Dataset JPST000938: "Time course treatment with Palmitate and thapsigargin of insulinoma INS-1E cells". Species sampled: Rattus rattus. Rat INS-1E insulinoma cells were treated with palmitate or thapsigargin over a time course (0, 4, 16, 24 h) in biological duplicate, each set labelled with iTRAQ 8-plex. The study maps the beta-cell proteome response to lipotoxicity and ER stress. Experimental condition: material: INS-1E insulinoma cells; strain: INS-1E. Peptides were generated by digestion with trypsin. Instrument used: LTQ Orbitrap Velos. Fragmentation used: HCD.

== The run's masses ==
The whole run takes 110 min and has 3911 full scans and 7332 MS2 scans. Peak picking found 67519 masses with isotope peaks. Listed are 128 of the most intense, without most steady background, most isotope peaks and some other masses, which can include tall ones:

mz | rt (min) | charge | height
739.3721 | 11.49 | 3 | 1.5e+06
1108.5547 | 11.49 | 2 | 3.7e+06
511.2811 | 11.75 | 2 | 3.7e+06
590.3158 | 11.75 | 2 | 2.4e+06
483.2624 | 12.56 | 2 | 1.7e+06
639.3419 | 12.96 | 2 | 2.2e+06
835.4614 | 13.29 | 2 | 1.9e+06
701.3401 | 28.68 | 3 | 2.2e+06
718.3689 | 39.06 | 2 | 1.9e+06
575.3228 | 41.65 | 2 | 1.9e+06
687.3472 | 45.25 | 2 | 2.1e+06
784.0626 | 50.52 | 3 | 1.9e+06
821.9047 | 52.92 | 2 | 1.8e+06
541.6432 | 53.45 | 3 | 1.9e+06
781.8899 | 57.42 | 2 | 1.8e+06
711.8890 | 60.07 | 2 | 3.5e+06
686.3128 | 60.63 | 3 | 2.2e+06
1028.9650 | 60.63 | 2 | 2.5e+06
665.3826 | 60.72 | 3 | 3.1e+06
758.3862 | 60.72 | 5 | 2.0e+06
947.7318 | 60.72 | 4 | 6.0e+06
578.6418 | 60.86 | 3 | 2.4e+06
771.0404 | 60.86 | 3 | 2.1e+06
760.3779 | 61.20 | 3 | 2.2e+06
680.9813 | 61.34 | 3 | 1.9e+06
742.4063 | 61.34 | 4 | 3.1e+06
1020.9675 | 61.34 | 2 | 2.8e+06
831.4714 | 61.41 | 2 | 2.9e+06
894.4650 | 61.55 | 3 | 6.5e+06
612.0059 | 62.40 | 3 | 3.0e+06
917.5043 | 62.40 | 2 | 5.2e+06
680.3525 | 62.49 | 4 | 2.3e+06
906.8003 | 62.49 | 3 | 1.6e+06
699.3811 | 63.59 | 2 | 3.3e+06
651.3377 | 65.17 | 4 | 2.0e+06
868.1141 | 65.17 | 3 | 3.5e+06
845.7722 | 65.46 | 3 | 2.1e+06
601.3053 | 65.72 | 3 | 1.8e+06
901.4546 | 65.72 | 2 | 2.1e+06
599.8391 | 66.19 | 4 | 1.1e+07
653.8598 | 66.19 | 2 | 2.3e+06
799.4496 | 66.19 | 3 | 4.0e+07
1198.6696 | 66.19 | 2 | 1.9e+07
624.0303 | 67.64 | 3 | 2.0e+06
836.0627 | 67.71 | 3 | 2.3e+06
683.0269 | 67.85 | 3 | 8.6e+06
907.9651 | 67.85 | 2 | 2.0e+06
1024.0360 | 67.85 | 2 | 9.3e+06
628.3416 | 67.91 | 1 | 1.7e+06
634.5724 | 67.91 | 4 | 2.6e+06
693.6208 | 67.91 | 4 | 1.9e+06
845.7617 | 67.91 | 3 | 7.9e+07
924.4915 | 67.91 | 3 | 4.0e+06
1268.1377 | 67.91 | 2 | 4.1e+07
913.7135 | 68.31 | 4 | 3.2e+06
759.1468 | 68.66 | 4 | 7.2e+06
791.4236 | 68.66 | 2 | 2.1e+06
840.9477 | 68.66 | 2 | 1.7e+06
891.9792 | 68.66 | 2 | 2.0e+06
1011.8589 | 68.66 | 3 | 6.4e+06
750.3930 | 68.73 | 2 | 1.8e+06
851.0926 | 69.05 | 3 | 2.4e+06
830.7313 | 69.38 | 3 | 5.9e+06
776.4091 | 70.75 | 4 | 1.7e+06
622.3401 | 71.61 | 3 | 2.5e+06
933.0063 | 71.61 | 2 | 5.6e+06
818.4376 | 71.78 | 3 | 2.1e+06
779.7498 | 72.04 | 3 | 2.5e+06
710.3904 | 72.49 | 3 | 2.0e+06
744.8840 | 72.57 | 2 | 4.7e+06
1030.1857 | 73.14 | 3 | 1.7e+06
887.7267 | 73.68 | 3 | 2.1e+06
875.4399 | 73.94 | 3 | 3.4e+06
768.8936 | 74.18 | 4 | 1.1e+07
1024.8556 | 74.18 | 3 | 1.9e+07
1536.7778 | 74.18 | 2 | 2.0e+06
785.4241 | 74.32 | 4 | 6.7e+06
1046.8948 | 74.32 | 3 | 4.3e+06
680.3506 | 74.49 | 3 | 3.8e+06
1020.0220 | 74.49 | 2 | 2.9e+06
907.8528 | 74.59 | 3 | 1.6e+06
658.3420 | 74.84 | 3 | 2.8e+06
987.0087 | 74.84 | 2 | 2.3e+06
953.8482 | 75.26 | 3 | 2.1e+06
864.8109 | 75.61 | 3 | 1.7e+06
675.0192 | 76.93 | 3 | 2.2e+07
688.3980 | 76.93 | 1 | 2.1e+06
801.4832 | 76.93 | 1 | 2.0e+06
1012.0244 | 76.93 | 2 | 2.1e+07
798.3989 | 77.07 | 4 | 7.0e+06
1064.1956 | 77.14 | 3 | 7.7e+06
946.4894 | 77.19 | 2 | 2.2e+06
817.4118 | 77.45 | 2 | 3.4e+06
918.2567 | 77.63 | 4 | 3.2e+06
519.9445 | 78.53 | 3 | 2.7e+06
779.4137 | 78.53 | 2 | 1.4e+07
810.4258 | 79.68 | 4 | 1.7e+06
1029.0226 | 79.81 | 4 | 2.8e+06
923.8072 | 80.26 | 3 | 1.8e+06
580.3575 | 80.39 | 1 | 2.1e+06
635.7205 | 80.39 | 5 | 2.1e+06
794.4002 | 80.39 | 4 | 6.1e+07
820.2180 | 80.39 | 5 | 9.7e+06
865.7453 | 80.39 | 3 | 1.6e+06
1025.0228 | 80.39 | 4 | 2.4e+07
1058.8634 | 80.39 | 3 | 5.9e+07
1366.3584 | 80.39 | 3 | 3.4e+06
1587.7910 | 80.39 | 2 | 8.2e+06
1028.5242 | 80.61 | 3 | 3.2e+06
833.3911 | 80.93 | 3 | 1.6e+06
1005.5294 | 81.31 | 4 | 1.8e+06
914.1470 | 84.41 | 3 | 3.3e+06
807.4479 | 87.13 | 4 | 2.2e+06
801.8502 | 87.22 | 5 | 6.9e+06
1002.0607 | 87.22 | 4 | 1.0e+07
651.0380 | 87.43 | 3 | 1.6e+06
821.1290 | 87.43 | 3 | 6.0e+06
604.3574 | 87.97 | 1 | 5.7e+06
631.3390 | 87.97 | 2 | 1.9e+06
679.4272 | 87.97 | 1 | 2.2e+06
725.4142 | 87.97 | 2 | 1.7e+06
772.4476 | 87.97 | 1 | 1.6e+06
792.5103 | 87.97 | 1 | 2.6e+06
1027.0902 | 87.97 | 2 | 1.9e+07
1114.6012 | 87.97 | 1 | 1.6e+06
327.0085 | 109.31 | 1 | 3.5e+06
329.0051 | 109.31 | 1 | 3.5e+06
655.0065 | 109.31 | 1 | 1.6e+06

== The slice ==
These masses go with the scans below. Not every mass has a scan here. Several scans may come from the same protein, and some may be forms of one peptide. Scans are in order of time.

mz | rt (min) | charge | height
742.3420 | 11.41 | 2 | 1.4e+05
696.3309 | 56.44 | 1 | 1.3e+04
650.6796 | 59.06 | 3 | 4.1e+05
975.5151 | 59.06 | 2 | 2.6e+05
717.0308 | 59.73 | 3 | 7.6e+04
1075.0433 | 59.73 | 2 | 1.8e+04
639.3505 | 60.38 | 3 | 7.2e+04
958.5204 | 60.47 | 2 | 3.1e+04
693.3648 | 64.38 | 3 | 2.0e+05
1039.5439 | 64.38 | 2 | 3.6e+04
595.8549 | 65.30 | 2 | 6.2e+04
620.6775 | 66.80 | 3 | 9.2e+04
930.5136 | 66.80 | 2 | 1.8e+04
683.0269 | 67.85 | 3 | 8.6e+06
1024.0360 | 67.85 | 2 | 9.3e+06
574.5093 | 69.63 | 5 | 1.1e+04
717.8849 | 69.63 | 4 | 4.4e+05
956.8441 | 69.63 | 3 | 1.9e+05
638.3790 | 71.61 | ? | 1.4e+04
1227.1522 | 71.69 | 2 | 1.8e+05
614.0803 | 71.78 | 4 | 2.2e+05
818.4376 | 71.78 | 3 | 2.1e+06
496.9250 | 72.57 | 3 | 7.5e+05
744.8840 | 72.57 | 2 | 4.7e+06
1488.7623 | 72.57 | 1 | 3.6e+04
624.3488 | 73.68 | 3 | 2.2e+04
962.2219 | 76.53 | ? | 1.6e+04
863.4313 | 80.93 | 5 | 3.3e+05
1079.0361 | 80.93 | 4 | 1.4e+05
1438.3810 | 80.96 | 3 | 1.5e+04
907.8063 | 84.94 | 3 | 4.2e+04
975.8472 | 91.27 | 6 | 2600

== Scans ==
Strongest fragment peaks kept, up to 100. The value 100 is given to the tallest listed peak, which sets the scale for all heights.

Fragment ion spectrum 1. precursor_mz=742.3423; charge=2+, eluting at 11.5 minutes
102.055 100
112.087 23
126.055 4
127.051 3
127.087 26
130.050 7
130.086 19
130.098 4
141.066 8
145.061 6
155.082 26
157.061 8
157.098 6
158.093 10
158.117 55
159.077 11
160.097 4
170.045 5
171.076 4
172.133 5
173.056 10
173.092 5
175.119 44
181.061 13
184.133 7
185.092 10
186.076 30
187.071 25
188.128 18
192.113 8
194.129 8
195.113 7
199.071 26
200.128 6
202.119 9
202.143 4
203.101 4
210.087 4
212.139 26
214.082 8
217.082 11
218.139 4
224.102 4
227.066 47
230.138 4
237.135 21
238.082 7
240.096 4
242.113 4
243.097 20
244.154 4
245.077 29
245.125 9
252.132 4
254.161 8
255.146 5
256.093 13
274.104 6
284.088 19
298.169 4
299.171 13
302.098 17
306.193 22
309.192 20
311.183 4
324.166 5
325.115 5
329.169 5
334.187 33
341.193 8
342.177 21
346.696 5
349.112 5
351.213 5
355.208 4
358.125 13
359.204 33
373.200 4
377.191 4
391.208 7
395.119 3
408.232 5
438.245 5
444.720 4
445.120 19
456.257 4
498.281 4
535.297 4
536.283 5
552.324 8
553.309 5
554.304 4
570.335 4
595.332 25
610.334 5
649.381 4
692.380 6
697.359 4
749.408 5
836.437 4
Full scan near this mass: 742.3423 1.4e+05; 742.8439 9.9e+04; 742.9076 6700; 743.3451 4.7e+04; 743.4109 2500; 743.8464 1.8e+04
Matched peaks: -
Likeliest peptide: unknown

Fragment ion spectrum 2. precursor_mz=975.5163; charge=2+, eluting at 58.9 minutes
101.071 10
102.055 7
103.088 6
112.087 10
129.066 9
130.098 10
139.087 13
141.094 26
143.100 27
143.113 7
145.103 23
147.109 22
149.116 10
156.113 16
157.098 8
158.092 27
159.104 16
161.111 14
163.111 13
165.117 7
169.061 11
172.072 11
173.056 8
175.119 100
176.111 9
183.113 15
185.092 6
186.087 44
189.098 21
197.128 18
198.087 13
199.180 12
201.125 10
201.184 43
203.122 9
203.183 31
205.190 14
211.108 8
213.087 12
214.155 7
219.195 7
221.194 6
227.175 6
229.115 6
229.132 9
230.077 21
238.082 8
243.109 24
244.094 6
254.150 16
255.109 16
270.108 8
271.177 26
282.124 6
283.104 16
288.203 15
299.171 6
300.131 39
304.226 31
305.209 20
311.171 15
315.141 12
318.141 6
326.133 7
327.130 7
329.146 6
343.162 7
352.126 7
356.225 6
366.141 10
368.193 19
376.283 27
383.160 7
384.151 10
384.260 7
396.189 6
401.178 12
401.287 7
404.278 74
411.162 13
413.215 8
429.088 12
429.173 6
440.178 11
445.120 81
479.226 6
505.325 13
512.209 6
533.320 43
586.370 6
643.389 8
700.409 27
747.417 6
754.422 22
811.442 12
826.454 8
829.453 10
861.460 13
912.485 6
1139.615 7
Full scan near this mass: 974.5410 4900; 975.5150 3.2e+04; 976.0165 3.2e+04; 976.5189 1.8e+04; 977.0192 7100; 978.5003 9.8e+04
Matched peaks: y1 175.119, y2 288.203, y3 401.287, y5 586.370, y6 643.389, y7 700.409, y8 829.453, b1 404.278, b2 533.320, b4 747.417, b6 861.460, y1-NH3 158.092, y2-NH3 271.177, y3-NH3 384.260, y8-H2O 811.442, y9-CH4SO 912.485, y12-CH4SO 1139.615, a1 376.283, a2 505.325, internal GGG 172.072, internal DGG 230.077, internal GGQ 243.109, internal EGG 244.094, internal GQI 299.171, internal GGGQ 300.131, internal VDGG 329.146, internal DGGI 343.162, imm Q 101.071, imm E 102.055, imm R-NH3 112.087, intact tag 305.209
Likeliest peptide: (+304.21)-VEVDGGIM(+15.99)EGGGQILR
Assignment confidence: confident
Other possibilities: none

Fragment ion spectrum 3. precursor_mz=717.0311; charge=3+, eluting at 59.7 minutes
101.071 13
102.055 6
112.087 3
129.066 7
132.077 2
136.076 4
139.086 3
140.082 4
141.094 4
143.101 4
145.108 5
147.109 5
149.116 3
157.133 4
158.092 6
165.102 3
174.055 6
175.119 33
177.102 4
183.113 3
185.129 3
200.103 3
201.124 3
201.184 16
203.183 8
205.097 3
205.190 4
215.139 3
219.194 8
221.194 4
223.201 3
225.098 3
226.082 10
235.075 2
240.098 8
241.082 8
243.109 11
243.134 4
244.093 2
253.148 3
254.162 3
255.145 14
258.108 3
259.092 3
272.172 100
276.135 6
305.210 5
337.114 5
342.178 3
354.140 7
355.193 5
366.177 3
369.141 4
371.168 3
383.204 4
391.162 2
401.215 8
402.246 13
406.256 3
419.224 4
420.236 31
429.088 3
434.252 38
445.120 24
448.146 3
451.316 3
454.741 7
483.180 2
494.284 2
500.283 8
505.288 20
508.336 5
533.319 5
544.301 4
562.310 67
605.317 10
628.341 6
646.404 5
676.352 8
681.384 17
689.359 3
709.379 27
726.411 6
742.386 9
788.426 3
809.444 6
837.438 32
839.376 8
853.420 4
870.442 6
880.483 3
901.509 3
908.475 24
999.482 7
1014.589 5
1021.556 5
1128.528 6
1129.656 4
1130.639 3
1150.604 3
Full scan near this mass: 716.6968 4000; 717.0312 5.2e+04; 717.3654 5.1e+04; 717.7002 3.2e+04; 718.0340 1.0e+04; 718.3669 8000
Matched peaks: y1 175.119, y2 272.172, y3 401.215, y4 500.283, y5 628.341, y6 742.386, y7 870.442, y8 999.482, y9 1128.528, b1 434.252, b2 505.288, b3 562.310, b4 709.379, b5 837.438, b6 908.475, b7 1021.556, b8 1150.604, y1-NH3 158.092, y2-H2O 254.162, y2-NH3 255.145, y3-H2O 383.204, y7-NH3 853.420, b3-H2O 544.301, a1 406.256, a4 681.384, a5 809.444, a6 880.483, internal AG 129.066, internal AL-CO 157.133, internal GF-CO 177.102, internal AL 185.129, internal QA 200.103, internal GF 205.097, internal LE-CO 215.139, internal EQ-H2O 240.098, internal EE-H2O 241.082, internal QN 243.109, internal LE 243.134, internal EQ 258.108, internal EE 259.092, internal FQ 276.135, internal NQV 342.178, internal QNQ 371.168, imm Q 101.071, imm E 102.055, imm R-NH3 112.087, intact tag 305.210
Likeliest peptide: (+304.21)-EAGFQALEEQNQVEPR
Assignment confidence: confident
Other possibilities: none

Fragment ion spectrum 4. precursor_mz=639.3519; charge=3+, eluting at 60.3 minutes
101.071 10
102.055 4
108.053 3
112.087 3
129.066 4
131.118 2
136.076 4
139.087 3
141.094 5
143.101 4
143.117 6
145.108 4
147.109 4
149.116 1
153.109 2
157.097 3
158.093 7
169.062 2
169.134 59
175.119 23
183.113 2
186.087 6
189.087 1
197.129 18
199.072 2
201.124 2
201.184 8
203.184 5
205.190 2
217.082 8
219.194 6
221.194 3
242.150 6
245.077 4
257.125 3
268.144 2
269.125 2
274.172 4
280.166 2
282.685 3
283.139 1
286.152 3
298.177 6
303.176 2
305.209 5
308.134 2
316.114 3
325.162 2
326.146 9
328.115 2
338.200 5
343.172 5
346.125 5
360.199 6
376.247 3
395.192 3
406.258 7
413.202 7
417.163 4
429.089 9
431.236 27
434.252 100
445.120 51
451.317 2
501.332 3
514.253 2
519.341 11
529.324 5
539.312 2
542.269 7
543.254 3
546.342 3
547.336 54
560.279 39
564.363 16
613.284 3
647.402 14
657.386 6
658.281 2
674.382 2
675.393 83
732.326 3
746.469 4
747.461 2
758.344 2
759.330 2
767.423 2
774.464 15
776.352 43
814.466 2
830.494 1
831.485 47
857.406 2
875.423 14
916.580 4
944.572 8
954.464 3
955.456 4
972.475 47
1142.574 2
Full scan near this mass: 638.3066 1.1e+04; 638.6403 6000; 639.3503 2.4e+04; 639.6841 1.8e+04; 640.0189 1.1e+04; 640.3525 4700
Matched peaks: y1 175.119, y2 303.176, y3 360.199, y4 431.236, y5 560.279, y7 776.352, y8 875.423, y9 972.475, y11 1142.574, b1 434.252, b2 547.336, b3 675.393, b4 774.464, b5 831.485, b6 944.572, y1-NH3 158.093, y2-NH3 286.152, y3-NH3 343.172, y5-H2O 542.269, y5-NH3 543.254, y6-NH3 658.281, y7-H2O 758.344, y7-NH3 759.330, y8-H2O 857.406, y9-H2O 954.464, y9-NH3 955.456, b2-H2O 529.324, b3-H2O 657.386, b5-NH3 814.466, a1 406.258, a2 519.341, a3 647.402, a4 746.469, a6 916.580, internal AG 129.066, internal VG 157.097, internal PV-CO 169.134, internal VT-H2O 183.113, internal GQ 186.087, internal TD-CO 189.087, internal PV 197.129, internal TD-H2O 199.072, internal VT 201.124, internal TD 217.082, internal LQ 242.150, internal DE 245.077, internal AGQ 257.125, internal PVT-H2O 280.166, internal PVT 298.177, internal DEA 316.114, internal TDE-H2O 328.115, internal TDE 346.125, internal PVTD 413.202, internal TDEA 417.163, internal PVTDEA 613.284, imm Q 101.071, imm E 102.055, imm R-NH3 112.087, intact tag 305.209, a4 isotope 747.461
Likeliest peptide: (+304.21)-ELQVGIPVTDEAGQR
Assignment confidence: confident
Other possibilities: none

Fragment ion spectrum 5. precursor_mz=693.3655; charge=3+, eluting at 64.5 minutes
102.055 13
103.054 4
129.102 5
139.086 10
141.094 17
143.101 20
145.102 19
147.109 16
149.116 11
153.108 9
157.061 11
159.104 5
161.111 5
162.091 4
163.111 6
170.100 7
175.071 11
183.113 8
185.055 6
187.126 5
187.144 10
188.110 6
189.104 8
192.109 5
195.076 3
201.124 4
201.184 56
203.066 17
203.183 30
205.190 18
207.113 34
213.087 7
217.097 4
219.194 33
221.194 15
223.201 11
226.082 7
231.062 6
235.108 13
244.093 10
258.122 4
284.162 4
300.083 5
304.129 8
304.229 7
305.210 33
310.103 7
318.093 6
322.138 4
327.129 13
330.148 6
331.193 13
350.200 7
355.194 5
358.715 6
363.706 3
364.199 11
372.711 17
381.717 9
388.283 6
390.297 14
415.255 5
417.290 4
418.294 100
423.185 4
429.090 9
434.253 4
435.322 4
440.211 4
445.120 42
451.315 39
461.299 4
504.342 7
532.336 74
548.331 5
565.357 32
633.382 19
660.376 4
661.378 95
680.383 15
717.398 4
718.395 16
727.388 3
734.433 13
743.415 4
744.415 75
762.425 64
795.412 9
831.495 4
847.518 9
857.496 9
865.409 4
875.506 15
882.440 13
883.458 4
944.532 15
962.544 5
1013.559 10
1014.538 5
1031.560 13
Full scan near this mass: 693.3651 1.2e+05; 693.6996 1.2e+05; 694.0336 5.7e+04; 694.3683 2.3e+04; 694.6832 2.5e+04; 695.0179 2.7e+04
Matched peaks: y1 451.315, y2 565.357, y3 680.383, y4 795.412, y5 882.440, b1 418.294, b2 532.336, b3 661.378, b4 762.425, b5 875.506, b6 962.544, y2-NH3 548.331, y5-NH3 865.409, b4-H2O 744.415, b5-H2O 857.496, b6-H2O 944.532, b7-H2O 1031.560, a1 390.297, a2 504.342, a3 633.382, a4 734.433, a5 847.518, internal SS-H2O 157.061, internal SS 175.071, internal LS-H2O 183.113, internal SD-H2O 185.055, internal LS 201.124, internal SD 203.066, internal SF-CO 207.113, internal SF-H2O 217.097, internal NE-H2O 226.082, internal DD 231.062, internal SF 235.108, internal NE 244.093, internal SDD-H2O 300.083, internal SSF-H2O 304.129, internal SDD 318.093, internal SSF 322.138, imm E 102.055, intact tag 305.210, y5 isotope 883.458
Likeliest peptide: (+304.21)-LNETLSSFSDDNK(+304.21)
Assignment confidence: confident
Other possibilities: none

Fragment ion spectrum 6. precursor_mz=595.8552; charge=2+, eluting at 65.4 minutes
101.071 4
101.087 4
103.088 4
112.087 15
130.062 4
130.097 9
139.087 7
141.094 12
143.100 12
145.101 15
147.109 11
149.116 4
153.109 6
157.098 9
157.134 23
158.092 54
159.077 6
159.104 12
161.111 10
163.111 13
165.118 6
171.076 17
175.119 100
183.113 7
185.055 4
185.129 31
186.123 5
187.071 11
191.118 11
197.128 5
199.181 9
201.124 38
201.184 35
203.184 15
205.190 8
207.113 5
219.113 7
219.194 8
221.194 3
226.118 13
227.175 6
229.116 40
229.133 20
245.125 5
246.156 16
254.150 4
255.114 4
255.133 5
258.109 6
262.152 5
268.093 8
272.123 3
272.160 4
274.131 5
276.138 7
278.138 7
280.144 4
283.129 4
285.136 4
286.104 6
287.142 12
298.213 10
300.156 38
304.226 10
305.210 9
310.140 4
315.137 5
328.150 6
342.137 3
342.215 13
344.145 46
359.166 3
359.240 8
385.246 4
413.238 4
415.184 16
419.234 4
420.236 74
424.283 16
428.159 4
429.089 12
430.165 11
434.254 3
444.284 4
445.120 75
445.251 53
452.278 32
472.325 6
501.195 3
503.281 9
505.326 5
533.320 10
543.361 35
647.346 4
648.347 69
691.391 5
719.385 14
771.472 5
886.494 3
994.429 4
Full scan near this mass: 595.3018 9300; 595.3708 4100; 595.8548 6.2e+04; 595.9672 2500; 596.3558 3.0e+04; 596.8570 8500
Matched peaks: y1 175.119, y2 246.156, y3 359.240, y4 472.325, y5 543.361, y7 771.472, b1 420.236, b2 533.320, b3 648.347, b4 719.385, y1-NH3 158.092, y3-NH3 342.215, a2 505.326, a4 691.391, internal ALL 298.213, internal IDA 300.156, internal IDAL 413.238, imm R-NH3 112.087, intact tag 305.210
Likeliest peptide: (+304.21)-DIDALLAR
Assignment confidence: confident
Other possibilities: none

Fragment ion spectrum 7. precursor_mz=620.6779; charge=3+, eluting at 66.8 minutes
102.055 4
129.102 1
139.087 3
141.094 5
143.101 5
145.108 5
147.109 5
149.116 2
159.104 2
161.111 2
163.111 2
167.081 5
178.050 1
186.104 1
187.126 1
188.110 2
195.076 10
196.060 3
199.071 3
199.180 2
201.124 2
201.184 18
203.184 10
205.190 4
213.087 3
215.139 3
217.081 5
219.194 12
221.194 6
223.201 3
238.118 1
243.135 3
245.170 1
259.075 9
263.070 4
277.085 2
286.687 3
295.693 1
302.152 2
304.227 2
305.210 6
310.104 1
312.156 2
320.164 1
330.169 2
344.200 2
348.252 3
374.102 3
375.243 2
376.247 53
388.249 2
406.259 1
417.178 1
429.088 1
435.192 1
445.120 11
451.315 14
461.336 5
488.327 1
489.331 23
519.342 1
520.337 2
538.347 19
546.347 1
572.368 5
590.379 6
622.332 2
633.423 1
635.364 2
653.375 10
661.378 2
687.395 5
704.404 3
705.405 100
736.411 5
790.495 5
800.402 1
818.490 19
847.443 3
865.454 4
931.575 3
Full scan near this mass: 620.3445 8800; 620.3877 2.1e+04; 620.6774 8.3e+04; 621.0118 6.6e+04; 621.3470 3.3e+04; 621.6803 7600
Matched peaks: y1 451.315, y2 538.347, y3 653.375, y4 800.402, b1 376.247, b2 489.331, b3 590.379, b4 705.405, b5 818.490, b6 931.575, y2-H2O 520.337, y3-H2O 635.364, y4-CH4SO 736.411, y5-CH4SO 865.454, b3-H2O 572.368, b4-H2O 687.395, a1 348.252, a2 461.336, a5 790.495, internal TD-H2O 199.071, internal IT 215.139, internal TD 217.081, internal IE 243.135, internal EM(+15.99)-H2O 259.075, internal M(+15.99)D 263.070, internal EM(+15.99) 277.085, internal ITD-H2O 312.156, internal ITD 330.169, imm E 102.055, intact tag 305.210
Likeliest peptide: (+304.21)-AITDIIEM(+15.99)DSK(+304.21)
Assignment confidence: confident
Other possibilities: none

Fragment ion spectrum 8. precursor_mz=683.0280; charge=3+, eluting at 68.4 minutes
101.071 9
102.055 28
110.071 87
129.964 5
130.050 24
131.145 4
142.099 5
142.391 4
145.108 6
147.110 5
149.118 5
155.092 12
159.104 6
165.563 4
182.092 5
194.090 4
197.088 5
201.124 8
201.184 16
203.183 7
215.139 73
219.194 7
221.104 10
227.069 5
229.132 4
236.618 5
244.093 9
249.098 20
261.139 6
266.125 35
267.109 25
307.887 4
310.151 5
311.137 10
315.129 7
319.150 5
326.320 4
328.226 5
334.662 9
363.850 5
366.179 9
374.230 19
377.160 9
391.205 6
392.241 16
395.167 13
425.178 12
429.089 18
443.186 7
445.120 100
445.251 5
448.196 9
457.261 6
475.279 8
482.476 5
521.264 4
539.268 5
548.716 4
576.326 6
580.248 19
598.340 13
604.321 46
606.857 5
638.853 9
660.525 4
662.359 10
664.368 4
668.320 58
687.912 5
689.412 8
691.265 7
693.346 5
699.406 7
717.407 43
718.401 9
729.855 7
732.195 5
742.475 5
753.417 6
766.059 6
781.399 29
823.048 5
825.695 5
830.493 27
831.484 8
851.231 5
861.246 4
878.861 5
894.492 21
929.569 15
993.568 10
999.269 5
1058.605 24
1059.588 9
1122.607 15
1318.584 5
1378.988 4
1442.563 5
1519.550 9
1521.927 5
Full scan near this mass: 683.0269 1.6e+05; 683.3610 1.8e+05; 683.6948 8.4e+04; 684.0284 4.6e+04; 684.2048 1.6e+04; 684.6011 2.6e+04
Matched peaks: b1 392.241, b2 539.268, b3 668.320, b4 781.399, b5 894.492, b6 993.568, b7 1122.607, b10++ 729.855, y1-H2O 102.055, y2-H2O 215.139, y3-H2O 328.226, b2-CH4SO 475.279, b2-H2O 521.264, b3-CH4SO 604.321, b4-CH4SO 717.407, b5-CH4SO 830.493, b7-CH4SO 1058.605, a4 753.417, internal AQD 315.129, internal VEH 366.179, internal EHQ-H2O 377.160, internal EHQ 395.167, internal QAQD 443.186, imm Q 101.071, imm H 110.071, b4-CH4SO isotope 718.401, b5-CH4SO isotope 831.484
Likeliest peptide: (+304.21)-SM(+15.99)ELLVEHQAQDILT
Assignment confidence: confident
Other possibilities: none

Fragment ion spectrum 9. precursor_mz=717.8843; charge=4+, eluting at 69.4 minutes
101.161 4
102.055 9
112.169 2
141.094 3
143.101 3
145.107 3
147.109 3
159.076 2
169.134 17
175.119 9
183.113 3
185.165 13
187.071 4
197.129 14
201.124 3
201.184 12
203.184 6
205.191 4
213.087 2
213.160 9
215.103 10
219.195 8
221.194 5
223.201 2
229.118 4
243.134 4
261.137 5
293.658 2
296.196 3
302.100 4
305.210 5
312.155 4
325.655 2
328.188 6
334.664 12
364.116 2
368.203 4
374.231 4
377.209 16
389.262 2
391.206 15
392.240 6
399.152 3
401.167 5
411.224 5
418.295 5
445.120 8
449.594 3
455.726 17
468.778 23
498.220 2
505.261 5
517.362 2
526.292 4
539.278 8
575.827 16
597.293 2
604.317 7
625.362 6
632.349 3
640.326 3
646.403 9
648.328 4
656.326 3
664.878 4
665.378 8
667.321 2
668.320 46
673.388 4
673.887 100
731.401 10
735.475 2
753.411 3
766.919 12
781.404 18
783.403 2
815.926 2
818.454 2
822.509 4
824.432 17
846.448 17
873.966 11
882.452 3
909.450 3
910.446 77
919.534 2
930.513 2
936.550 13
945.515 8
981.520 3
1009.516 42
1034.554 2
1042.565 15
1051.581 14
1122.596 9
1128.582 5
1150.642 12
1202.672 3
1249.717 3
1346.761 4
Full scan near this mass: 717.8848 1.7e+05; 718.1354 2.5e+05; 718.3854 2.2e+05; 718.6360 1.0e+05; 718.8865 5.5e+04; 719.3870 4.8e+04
Matched peaks: y1 175.119, y3 735.475, y4 822.509, y5 936.550, y5++ 468.778, y6 1051.581, y6++ 526.292, y7 1150.642, y7++ 575.827, y8 1249.717, y8++ 625.362, y9 1346.761, y9++ 673.887, y9+++ 449.594, y10++ 731.401, y11++ 766.919, y12++ 824.432, y13++ 873.966, y14++ 930.513, b1 392.240, b2 539.278, b3 668.320, b4 781.404, b5 910.446, b6 1009.516, b7 1122.596, y6-NH3 1034.554, y9-H2O++ 664.878, y9-NH3++ 665.378, y12-NH3++ 815.926, b3-CH4SO 604.317, b5-CH4SO 846.448, b6-CH4SO 945.515, a3 640.326, a4 753.411, a5 882.452, a6 981.520, internal DA-CO 159.076, internal PV-CO 169.134, internal VL-CO 185.165, internal DA 187.071, internal PV 197.129, internal EV-CO 201.124, internal DP 213.087, internal VL 213.160, internal VD 215.103, internal EV 229.118, internal EI 243.134, internal PVV 296.196, internal DAD 302.100, internal DPV 312.155, internal LVD 328.188, internal DADP 399.152, internal VDAD 401.167, internal DPVV 411.224, imm E 102.055, intact tag 305.210
Likeliest peptide: (+304.21)-SM(+15.99)EIEVLVDADPVVDNSQK(+304.21)R
Assignment confidence: confident
Other possibilities: none

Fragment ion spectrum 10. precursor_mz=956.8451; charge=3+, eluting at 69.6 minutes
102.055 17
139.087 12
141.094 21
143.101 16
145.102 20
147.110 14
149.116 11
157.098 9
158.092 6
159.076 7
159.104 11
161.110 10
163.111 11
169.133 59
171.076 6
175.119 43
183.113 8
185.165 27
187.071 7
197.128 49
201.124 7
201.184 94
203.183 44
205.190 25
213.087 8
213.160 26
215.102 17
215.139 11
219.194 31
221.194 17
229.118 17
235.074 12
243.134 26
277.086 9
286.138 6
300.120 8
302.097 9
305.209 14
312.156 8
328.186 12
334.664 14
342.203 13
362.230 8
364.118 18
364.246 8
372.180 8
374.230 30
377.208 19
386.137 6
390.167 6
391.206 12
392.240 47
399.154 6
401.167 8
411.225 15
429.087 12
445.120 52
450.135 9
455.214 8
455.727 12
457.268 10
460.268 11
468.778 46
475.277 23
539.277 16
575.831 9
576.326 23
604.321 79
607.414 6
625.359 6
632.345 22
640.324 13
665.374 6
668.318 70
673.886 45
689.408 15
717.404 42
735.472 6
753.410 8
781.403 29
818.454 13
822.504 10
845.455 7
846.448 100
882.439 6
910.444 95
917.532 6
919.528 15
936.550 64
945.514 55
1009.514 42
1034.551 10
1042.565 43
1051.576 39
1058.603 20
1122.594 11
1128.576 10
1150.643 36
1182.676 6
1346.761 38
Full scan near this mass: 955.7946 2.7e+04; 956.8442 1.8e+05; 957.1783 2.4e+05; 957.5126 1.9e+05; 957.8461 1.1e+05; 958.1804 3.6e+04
The same neutral mass as scan 9, at another charge and at about the same time. Shared peaks include scan 9's y4, y5, y5++, y6, y7, y8++, y9 and y9++.
Matched peaks: y1 175.119, y2 607.414, y3 735.472, y4 822.504, y5 936.550, y5++ 468.778, y6 1051.576, y7 1150.643, y8++ 625.359, y9 1346.761, y9++ 673.886, b1 392.240, b2 539.277, b3 668.318, b4 781.403, b5 910.444, b6 1009.514, b7 1122.594, y1-NH3 158.092, y5-NH3 919.528, y5-NH3++ 460.268, y6-NH3 1034.551, y9-NH3++ 665.374, b2-CH4SO 475.277, b3-CH4SO 604.321, b4-CH4SO 717.404, b5-CH4SO 846.448, b6-CH4SO 945.514, b7-CH4SO 1058.603, a1 364.246, a3 640.324, a4 753.410, a5 882.439, internal VDA 286.138, internal DAD 302.097, internal DPV 312.156, internal LVD 328.186, internal IEV 342.203, internal EIE 372.180, internal M(+15.99)EI 390.167, internal DADP 399.154, internal VDAD 401.167, internal DPVV 411.225, imm E 102.055, intact tag 305.209
Likeliest peptide: (+304.21)-SM(+15.99)EIEVLVDADPVVDNSQK(+304.21)R
Assignment confidence: confident
Other possibilities: none

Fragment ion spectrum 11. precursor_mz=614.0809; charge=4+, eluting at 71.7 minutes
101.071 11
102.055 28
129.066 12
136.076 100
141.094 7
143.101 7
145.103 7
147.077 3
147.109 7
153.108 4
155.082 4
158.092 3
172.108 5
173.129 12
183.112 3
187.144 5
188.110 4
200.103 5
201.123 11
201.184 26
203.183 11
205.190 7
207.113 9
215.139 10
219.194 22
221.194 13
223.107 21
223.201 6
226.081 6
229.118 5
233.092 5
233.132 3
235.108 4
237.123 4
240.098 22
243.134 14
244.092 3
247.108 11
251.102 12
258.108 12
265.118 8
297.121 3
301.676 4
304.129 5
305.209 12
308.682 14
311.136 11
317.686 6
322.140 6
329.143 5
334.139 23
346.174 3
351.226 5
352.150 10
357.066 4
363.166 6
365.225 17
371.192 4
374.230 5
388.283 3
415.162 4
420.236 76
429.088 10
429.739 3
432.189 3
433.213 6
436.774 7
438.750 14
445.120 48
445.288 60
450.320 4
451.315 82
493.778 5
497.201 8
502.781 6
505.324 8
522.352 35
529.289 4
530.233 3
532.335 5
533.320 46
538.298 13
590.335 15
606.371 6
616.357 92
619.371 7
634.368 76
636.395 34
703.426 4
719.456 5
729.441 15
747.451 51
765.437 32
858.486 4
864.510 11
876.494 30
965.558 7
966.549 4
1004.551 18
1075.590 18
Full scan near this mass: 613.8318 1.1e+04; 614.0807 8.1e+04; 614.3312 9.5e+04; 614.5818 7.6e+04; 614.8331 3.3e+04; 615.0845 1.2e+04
Matched peaks: y1 451.315, y2 522.352, y3 636.395, y4 765.437, y5 864.510, y6 965.558, b1 420.236, b2 533.320, b3 634.368, b4 747.451, b5 876.494, b6 1004.551, b7 1075.590, y3-NH3 619.371, b3-H2O 616.357, b4-H2O 729.441, b5-H2O 858.486, a2 505.324, a3 606.371, a4 719.456, internal QA-CO 172.108, internal TV-CO 173.129, internal TV-H2O 183.112, internal LT-CO 187.144, internal QA 200.103, internal TV 201.123, internal AY-CO 207.113, internal LT 215.139, internal YS-CO 223.107, internal EN-H2O 226.081, internal VE 229.118, internal YS-H2O 233.092, internal AY 235.108, internal YT-CO 237.123, internal EQ-H2O 240.098, internal LE 243.134, internal EN 244.092, internal YT-H2O 247.108, internal YS 251.102, internal EQ 258.108, internal YT 265.118, internal AYS-H2O 304.129, internal EQA-H2O 311.136, internal AYS 322.140, internal EQA 329.143, internal SYT-H2O 334.139, internal SYT 352.150, internal QAY 363.166, internal LEQ 371.192, imm Q 101.071, imm E 102.055, imm Y 136.076, intact tag 305.209, y6 isotope 966.549
Likeliest peptide: (+304.21)-DLTLEQAYSYTVENAK(+304.21)
Assignment confidence: confident
Other possibilities: none

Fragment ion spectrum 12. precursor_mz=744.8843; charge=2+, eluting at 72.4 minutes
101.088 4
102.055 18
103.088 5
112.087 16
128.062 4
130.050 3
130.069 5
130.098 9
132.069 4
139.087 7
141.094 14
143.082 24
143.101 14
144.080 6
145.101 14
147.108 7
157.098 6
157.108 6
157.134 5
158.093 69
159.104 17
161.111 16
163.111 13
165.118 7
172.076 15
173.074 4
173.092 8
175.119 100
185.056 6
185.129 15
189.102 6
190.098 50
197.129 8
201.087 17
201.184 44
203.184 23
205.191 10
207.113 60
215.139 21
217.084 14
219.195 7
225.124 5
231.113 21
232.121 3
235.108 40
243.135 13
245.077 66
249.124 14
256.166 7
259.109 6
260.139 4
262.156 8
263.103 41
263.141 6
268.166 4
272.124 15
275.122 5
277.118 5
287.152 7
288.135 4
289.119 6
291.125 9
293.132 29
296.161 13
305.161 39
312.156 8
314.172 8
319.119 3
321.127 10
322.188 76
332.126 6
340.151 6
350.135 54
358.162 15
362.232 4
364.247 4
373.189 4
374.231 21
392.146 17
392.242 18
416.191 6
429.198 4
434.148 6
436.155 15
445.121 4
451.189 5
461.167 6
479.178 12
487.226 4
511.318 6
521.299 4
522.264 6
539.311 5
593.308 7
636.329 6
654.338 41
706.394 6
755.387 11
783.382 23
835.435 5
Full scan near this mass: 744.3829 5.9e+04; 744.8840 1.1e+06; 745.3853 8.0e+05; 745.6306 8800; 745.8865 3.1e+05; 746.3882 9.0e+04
Matched peaks: y1 175.119, y2 322.188, y4 522.264, y5 593.308, y6 706.394, y7 835.435, b1 392.242, b2 539.311, b3 654.338, b4 783.382, y1-H2O 157.108, y1-NH3 158.093, y2-NH3 305.161, b2-H2O 521.299, b3-H2O 636.329, a1 364.247, a2 511.318, a4 755.387, internal IAA 256.166, internal AAE 272.124, internal EIA-H2O 296.161, internal EIA 314.172, internal DEI-H2O 340.151, internal DEI 358.162, internal FDE 392.146, internal DEIA 429.198, imm E 102.055, imm R-NH3 112.087
Likeliest peptide: (+304.21)-SFDEIAAEFR
Assignment confidence: confident
Other possibilities: none

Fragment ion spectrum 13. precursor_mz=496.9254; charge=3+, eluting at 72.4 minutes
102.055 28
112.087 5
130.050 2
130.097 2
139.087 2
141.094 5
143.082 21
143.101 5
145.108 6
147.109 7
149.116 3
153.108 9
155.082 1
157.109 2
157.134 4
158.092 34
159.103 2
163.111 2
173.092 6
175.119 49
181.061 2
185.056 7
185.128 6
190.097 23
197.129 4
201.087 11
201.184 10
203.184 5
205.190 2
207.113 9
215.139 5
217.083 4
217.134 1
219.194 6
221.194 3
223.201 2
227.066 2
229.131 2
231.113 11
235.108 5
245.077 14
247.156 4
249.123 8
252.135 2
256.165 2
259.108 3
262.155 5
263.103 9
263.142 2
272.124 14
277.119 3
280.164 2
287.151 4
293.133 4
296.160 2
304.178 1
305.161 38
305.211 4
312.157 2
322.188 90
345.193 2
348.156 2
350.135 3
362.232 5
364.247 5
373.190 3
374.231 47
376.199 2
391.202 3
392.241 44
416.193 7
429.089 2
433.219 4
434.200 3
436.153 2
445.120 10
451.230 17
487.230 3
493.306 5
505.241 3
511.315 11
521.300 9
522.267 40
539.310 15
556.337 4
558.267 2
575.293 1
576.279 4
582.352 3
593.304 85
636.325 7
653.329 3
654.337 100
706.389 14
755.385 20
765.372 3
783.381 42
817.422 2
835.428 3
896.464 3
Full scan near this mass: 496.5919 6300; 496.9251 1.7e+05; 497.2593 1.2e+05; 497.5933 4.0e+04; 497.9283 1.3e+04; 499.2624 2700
The same neutral mass as scan 12, at another charge and at about the same time. The peaks in common include that scan's b3, b4, y1, y2, y4, y5, y6 and y7.
Matched peaks: y1 175.119, y2 322.188, y3 451.230, y4 522.267, y5 593.304, y6 706.389, y7 835.428, b1 392.241, b2 539.310, b3 654.337, b4 783.381, b5 896.464, y1-H2O 157.109, y1-NH3 158.092, y2-H2O 304.178, y2-NH3 305.161, y3-H2O 433.219, y3-NH3 434.200, y4-NH3 505.241, y5-H2O 575.293, y5-NH3 576.279, y7-H2O 817.422, b2-H2O 521.300, b3-H2O 636.325, b4-H2O 765.372, a1 364.247, a2 511.315, a4 755.385, internal AA 143.082, internal IA-CO 157.134, internal AE-CO 173.092, internal IA 185.128, internal AE 201.087, internal DE-CO 217.083, internal DE-H2O 227.066, internal FD-CO 235.108, internal DE 245.077, internal EF-CO 249.123, internal IAA 256.165, internal EF-H2O 259.108, internal FD 263.103, internal AAE 272.124, internal EF 277.119, internal AEF 348.156, imm E 102.055, imm R-NH3 112.087, intact tag 305.211
Likeliest peptide: (+304.21)-SFDEIAAEFR
Assignment confidence: confident
Other possibilities: none

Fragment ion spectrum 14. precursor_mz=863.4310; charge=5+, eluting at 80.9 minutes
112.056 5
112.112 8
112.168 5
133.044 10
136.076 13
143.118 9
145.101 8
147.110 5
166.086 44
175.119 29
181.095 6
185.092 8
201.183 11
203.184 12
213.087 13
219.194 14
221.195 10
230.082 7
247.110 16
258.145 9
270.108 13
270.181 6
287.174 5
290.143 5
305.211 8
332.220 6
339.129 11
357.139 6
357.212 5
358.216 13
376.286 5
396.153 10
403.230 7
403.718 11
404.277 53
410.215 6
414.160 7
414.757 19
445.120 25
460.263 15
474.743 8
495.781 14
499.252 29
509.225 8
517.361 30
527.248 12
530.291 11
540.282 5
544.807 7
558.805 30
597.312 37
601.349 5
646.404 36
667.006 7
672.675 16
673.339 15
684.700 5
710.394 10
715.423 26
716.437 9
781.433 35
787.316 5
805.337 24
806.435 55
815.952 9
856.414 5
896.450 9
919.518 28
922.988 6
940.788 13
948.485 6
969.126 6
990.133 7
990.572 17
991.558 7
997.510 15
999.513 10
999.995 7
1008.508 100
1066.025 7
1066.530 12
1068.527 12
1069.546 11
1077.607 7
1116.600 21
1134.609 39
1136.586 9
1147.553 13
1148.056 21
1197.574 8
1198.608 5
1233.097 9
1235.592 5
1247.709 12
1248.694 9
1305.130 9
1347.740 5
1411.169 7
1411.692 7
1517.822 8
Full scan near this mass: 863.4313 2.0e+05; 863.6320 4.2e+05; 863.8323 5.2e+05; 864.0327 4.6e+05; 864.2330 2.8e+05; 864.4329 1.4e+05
Matched peaks: y1 175.119, y2 290.143, y3 403.230, y4 540.282, y5 597.312, y6 710.394, y7 781.433, y8 896.450, y9 997.510, y9++ 499.252, y10 1068.527, y11 1197.574, y15++ 1008.508, y15+++ 672.675, y16++ 1066.025, y17++ 1147.553, y23+++ 940.788, b1 404.277, b2 517.361, b3 646.404, b4 806.435, b5 919.518, b6 990.572, b7 1077.607, b8 1134.609, b9 1247.709, y15-H2O++ 999.513, y15-NH3++ 999.995, b8-H2O 1116.600, a1 376.286, internal PD-CO 185.092, internal PD 213.087, internal VM(+15.99) 247.110, internal SGI 258.145, internal PDG 270.108, internal GIV 270.181, internal PDGS 357.139, internal SGIV 357.212, internal PDGSG 414.160, internal PDGSGI 527.248, internal PC(+57.02)EK(+304.21)E 948.485, imm C(cam) 133.044, imm Y 136.076, intact tag 305.211, b6 isotope 991.558, y16++ isotope 1066.530, y10 isotope 1069.546, y17++ isotope 1148.056, b9 isotope 1248.694
Likeliest peptide: (+304.21)-VLEC(+57.02)LASGIVM(+15.99)PDGSGIYDPC(+57.02)EK(+304.21)EATDAIGHLDR
Assignment confidence: confident
Other possibilities: none

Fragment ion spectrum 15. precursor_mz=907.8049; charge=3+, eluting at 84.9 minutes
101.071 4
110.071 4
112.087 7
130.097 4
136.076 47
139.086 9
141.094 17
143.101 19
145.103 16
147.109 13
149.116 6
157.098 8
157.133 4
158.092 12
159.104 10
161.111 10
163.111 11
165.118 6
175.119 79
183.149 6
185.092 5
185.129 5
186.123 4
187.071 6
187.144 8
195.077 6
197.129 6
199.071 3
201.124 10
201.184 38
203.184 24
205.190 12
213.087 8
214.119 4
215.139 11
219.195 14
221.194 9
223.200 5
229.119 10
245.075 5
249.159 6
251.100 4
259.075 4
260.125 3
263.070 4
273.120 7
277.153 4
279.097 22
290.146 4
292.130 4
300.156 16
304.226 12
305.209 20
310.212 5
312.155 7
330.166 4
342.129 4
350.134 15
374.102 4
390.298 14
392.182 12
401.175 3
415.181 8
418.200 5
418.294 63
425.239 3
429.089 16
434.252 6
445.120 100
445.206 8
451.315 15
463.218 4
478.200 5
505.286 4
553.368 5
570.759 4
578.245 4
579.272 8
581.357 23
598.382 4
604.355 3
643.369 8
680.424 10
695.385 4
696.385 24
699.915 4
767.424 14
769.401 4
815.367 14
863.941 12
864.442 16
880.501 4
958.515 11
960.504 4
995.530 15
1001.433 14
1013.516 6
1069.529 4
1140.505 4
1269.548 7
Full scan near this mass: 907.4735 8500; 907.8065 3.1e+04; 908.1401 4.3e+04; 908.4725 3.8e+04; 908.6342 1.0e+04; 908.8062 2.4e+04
Matched peaks: y1 175.119, y2 290.146, y3 418.200, y6 815.367, y8 1001.433, y9++ 579.272, y14++ 863.941, y17++ 1013.516, b1 418.294, b2 581.357, b3 696.385, b4 767.424, b5 880.501, b6 995.530, y1-NH3 158.092, y2-NH3 273.120, y3-NH3 401.175, y9-NH3 1140.505, y9-NH3++ 570.759, y10-NH3 1269.548, a1 390.298, a2 553.368, internal DAL 300.156, internal DIT-H2O 312.155, internal DIT 330.166, internal YDA 350.134, internal DALD 415.181, internal YDAL 463.218, imm Q 101.071, imm R-NH3 112.087, imm Y 136.076, intact tag 305.209, y14++ isotope 864.442
Likeliest peptide: (+304.21)-IYDALDITLIERGESFYQDR
Assignment confidence: confident
Other possibilities: none

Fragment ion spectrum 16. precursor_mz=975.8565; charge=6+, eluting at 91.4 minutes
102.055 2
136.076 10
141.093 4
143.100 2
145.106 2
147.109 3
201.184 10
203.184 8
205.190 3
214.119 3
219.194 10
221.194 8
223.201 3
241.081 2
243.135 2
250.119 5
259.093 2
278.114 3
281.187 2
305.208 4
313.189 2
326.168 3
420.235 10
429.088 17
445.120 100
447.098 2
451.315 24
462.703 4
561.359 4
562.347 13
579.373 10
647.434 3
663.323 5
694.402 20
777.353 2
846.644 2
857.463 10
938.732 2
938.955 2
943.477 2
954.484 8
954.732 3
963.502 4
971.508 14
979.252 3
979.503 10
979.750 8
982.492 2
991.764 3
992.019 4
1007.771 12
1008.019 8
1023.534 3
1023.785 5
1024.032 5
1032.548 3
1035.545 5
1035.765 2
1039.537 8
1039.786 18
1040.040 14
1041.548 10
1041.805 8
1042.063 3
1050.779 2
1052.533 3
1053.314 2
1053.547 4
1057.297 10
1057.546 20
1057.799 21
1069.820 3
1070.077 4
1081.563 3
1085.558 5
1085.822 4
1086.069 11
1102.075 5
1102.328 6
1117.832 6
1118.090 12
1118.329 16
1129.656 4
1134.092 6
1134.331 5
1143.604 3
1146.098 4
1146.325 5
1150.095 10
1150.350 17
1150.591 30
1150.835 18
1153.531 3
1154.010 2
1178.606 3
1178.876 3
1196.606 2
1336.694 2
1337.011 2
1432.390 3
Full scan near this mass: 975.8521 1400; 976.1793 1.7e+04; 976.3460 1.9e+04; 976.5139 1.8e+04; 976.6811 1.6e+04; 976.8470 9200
Matched peaks: -
Likeliest peptide: no confident match

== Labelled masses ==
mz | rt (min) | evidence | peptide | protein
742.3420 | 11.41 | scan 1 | not assigned | -
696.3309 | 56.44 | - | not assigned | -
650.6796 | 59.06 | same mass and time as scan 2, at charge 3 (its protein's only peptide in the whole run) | (+304.21)-VEVDGGIM(+15.99)EGGGQILR | Rtca (rests on one peptide)
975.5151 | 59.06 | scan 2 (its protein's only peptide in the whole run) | (+304.21)-VEVDGGIM(+15.99)EGGGQILR | Rtca (rests on one peptide)
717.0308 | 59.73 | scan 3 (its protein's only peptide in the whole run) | (+304.21)-EAGFQALEEQNQVEPR | Golim4 (rests on one peptide)
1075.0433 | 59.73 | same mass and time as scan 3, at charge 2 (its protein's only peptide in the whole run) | (+304.21)-EAGFQALEEQNQVEPR | Golim4 (rests on one peptide)
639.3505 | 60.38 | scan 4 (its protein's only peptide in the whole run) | (+304.21)-ELQVGIPVTDEAGQR | Sfxn3 (rests on one peptide)
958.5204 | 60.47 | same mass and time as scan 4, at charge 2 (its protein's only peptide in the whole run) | (+304.21)-ELQVGIPVTDEAGQR | Sfxn3 (rests on one peptide)
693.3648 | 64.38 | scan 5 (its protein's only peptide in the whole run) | (+304.21)-LNETLSSFSDDNK(+304.21) | Usp47 (rests on one peptide)
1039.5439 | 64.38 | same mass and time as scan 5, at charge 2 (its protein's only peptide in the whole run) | (+304.21)-LNETLSSFSDDNK(+304.21) | Usp47 (rests on one peptide)
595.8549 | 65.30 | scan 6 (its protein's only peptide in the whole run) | (+304.21)-DIDALLAR | Gna12 (rests on one peptide)
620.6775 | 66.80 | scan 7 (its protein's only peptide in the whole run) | (+304.21)-AITDIIEM(+15.99)DSK(+304.21) | Rabgef1 (rests on one peptide)
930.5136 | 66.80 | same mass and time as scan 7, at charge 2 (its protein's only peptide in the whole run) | (+304.21)-AITDIIEM(+15.99)DSK(+304.21) | Rabgef1 (rests on one peptide)
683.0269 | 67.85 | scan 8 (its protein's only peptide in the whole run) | (+304.21)-SM(+15.99)ELLVEHQAQDILT | Psmd13 (rests on one peptide)
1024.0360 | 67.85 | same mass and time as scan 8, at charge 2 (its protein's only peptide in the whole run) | (+304.21)-SM(+15.99)ELLVEHQAQDILT | Psmd13 (rests on one peptide)
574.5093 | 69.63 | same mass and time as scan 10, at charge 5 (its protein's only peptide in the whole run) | (+304.21)-SM(+15.99)EIEVLVDADPVVDNSQK(+304.21)R | Acot7 (rests on one peptide)
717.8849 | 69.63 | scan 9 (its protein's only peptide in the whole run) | (+304.21)-SM(+15.99)EIEVLVDADPVVDNSQK(+304.21)R | Acot7 (rests on one peptide)
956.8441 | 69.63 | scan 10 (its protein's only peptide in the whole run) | (+304.21)-SM(+15.99)EIEVLVDADPVVDNSQK(+304.21)R | Acot7 (rests on one peptide)
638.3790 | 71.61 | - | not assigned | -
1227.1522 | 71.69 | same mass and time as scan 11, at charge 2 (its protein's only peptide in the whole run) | (+304.21)-DLTLEQAYSYTVENAK(+304.21) | Wars1 (rests on one peptide)
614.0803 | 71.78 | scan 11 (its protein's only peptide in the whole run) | (+304.21)-DLTLEQAYSYTVENAK(+304.21) | Wars1 (rests on one peptide)
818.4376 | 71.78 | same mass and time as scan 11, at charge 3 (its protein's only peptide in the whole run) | (+304.21)-DLTLEQAYSYTVENAK(+304.21) | Wars1 (rests on one peptide)
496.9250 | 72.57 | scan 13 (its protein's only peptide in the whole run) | (+304.21)-SFDEIAAEFR | Slc2a2 (rests on one peptide)
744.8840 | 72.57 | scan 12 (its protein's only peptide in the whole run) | (+304.21)-SFDEIAAEFR | Slc2a2 (rests on one peptide)
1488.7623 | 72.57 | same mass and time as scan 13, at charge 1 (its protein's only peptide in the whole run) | (+304.21)-SFDEIAAEFR | Slc2a2 (rests on one peptide)
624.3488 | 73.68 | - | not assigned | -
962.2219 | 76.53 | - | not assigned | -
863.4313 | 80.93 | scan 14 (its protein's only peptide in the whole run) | (+304.21)-VLEC(+57.02)LASGIVM(+15.99)PDGSGIYDPC(+57.02)EK(+304.21)EATDAIGHLDR | Ilf3 (rests on one peptide)
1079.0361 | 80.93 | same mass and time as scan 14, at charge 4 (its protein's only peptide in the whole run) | (+304.21)-VLEC(+57.02)LASGIVM(+15.99)PDGSGIYDPC(+57.02)EK(+304.21)EATDAIGHLDR | Ilf3 (rests on one peptide)
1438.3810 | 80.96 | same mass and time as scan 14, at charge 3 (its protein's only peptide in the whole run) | (+304.21)-VLEC(+57.02)LASGIVM(+15.99)PDGSGIYDPC(+57.02)EK(+304.21)EATDAIGHLDR | Ilf3 (rests on one peptide)
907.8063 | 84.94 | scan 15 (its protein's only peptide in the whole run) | (+304.21)-IYDALDITLIERGESFYQDR | Rars1 (rests on one peptide)
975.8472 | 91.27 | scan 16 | not assigned | -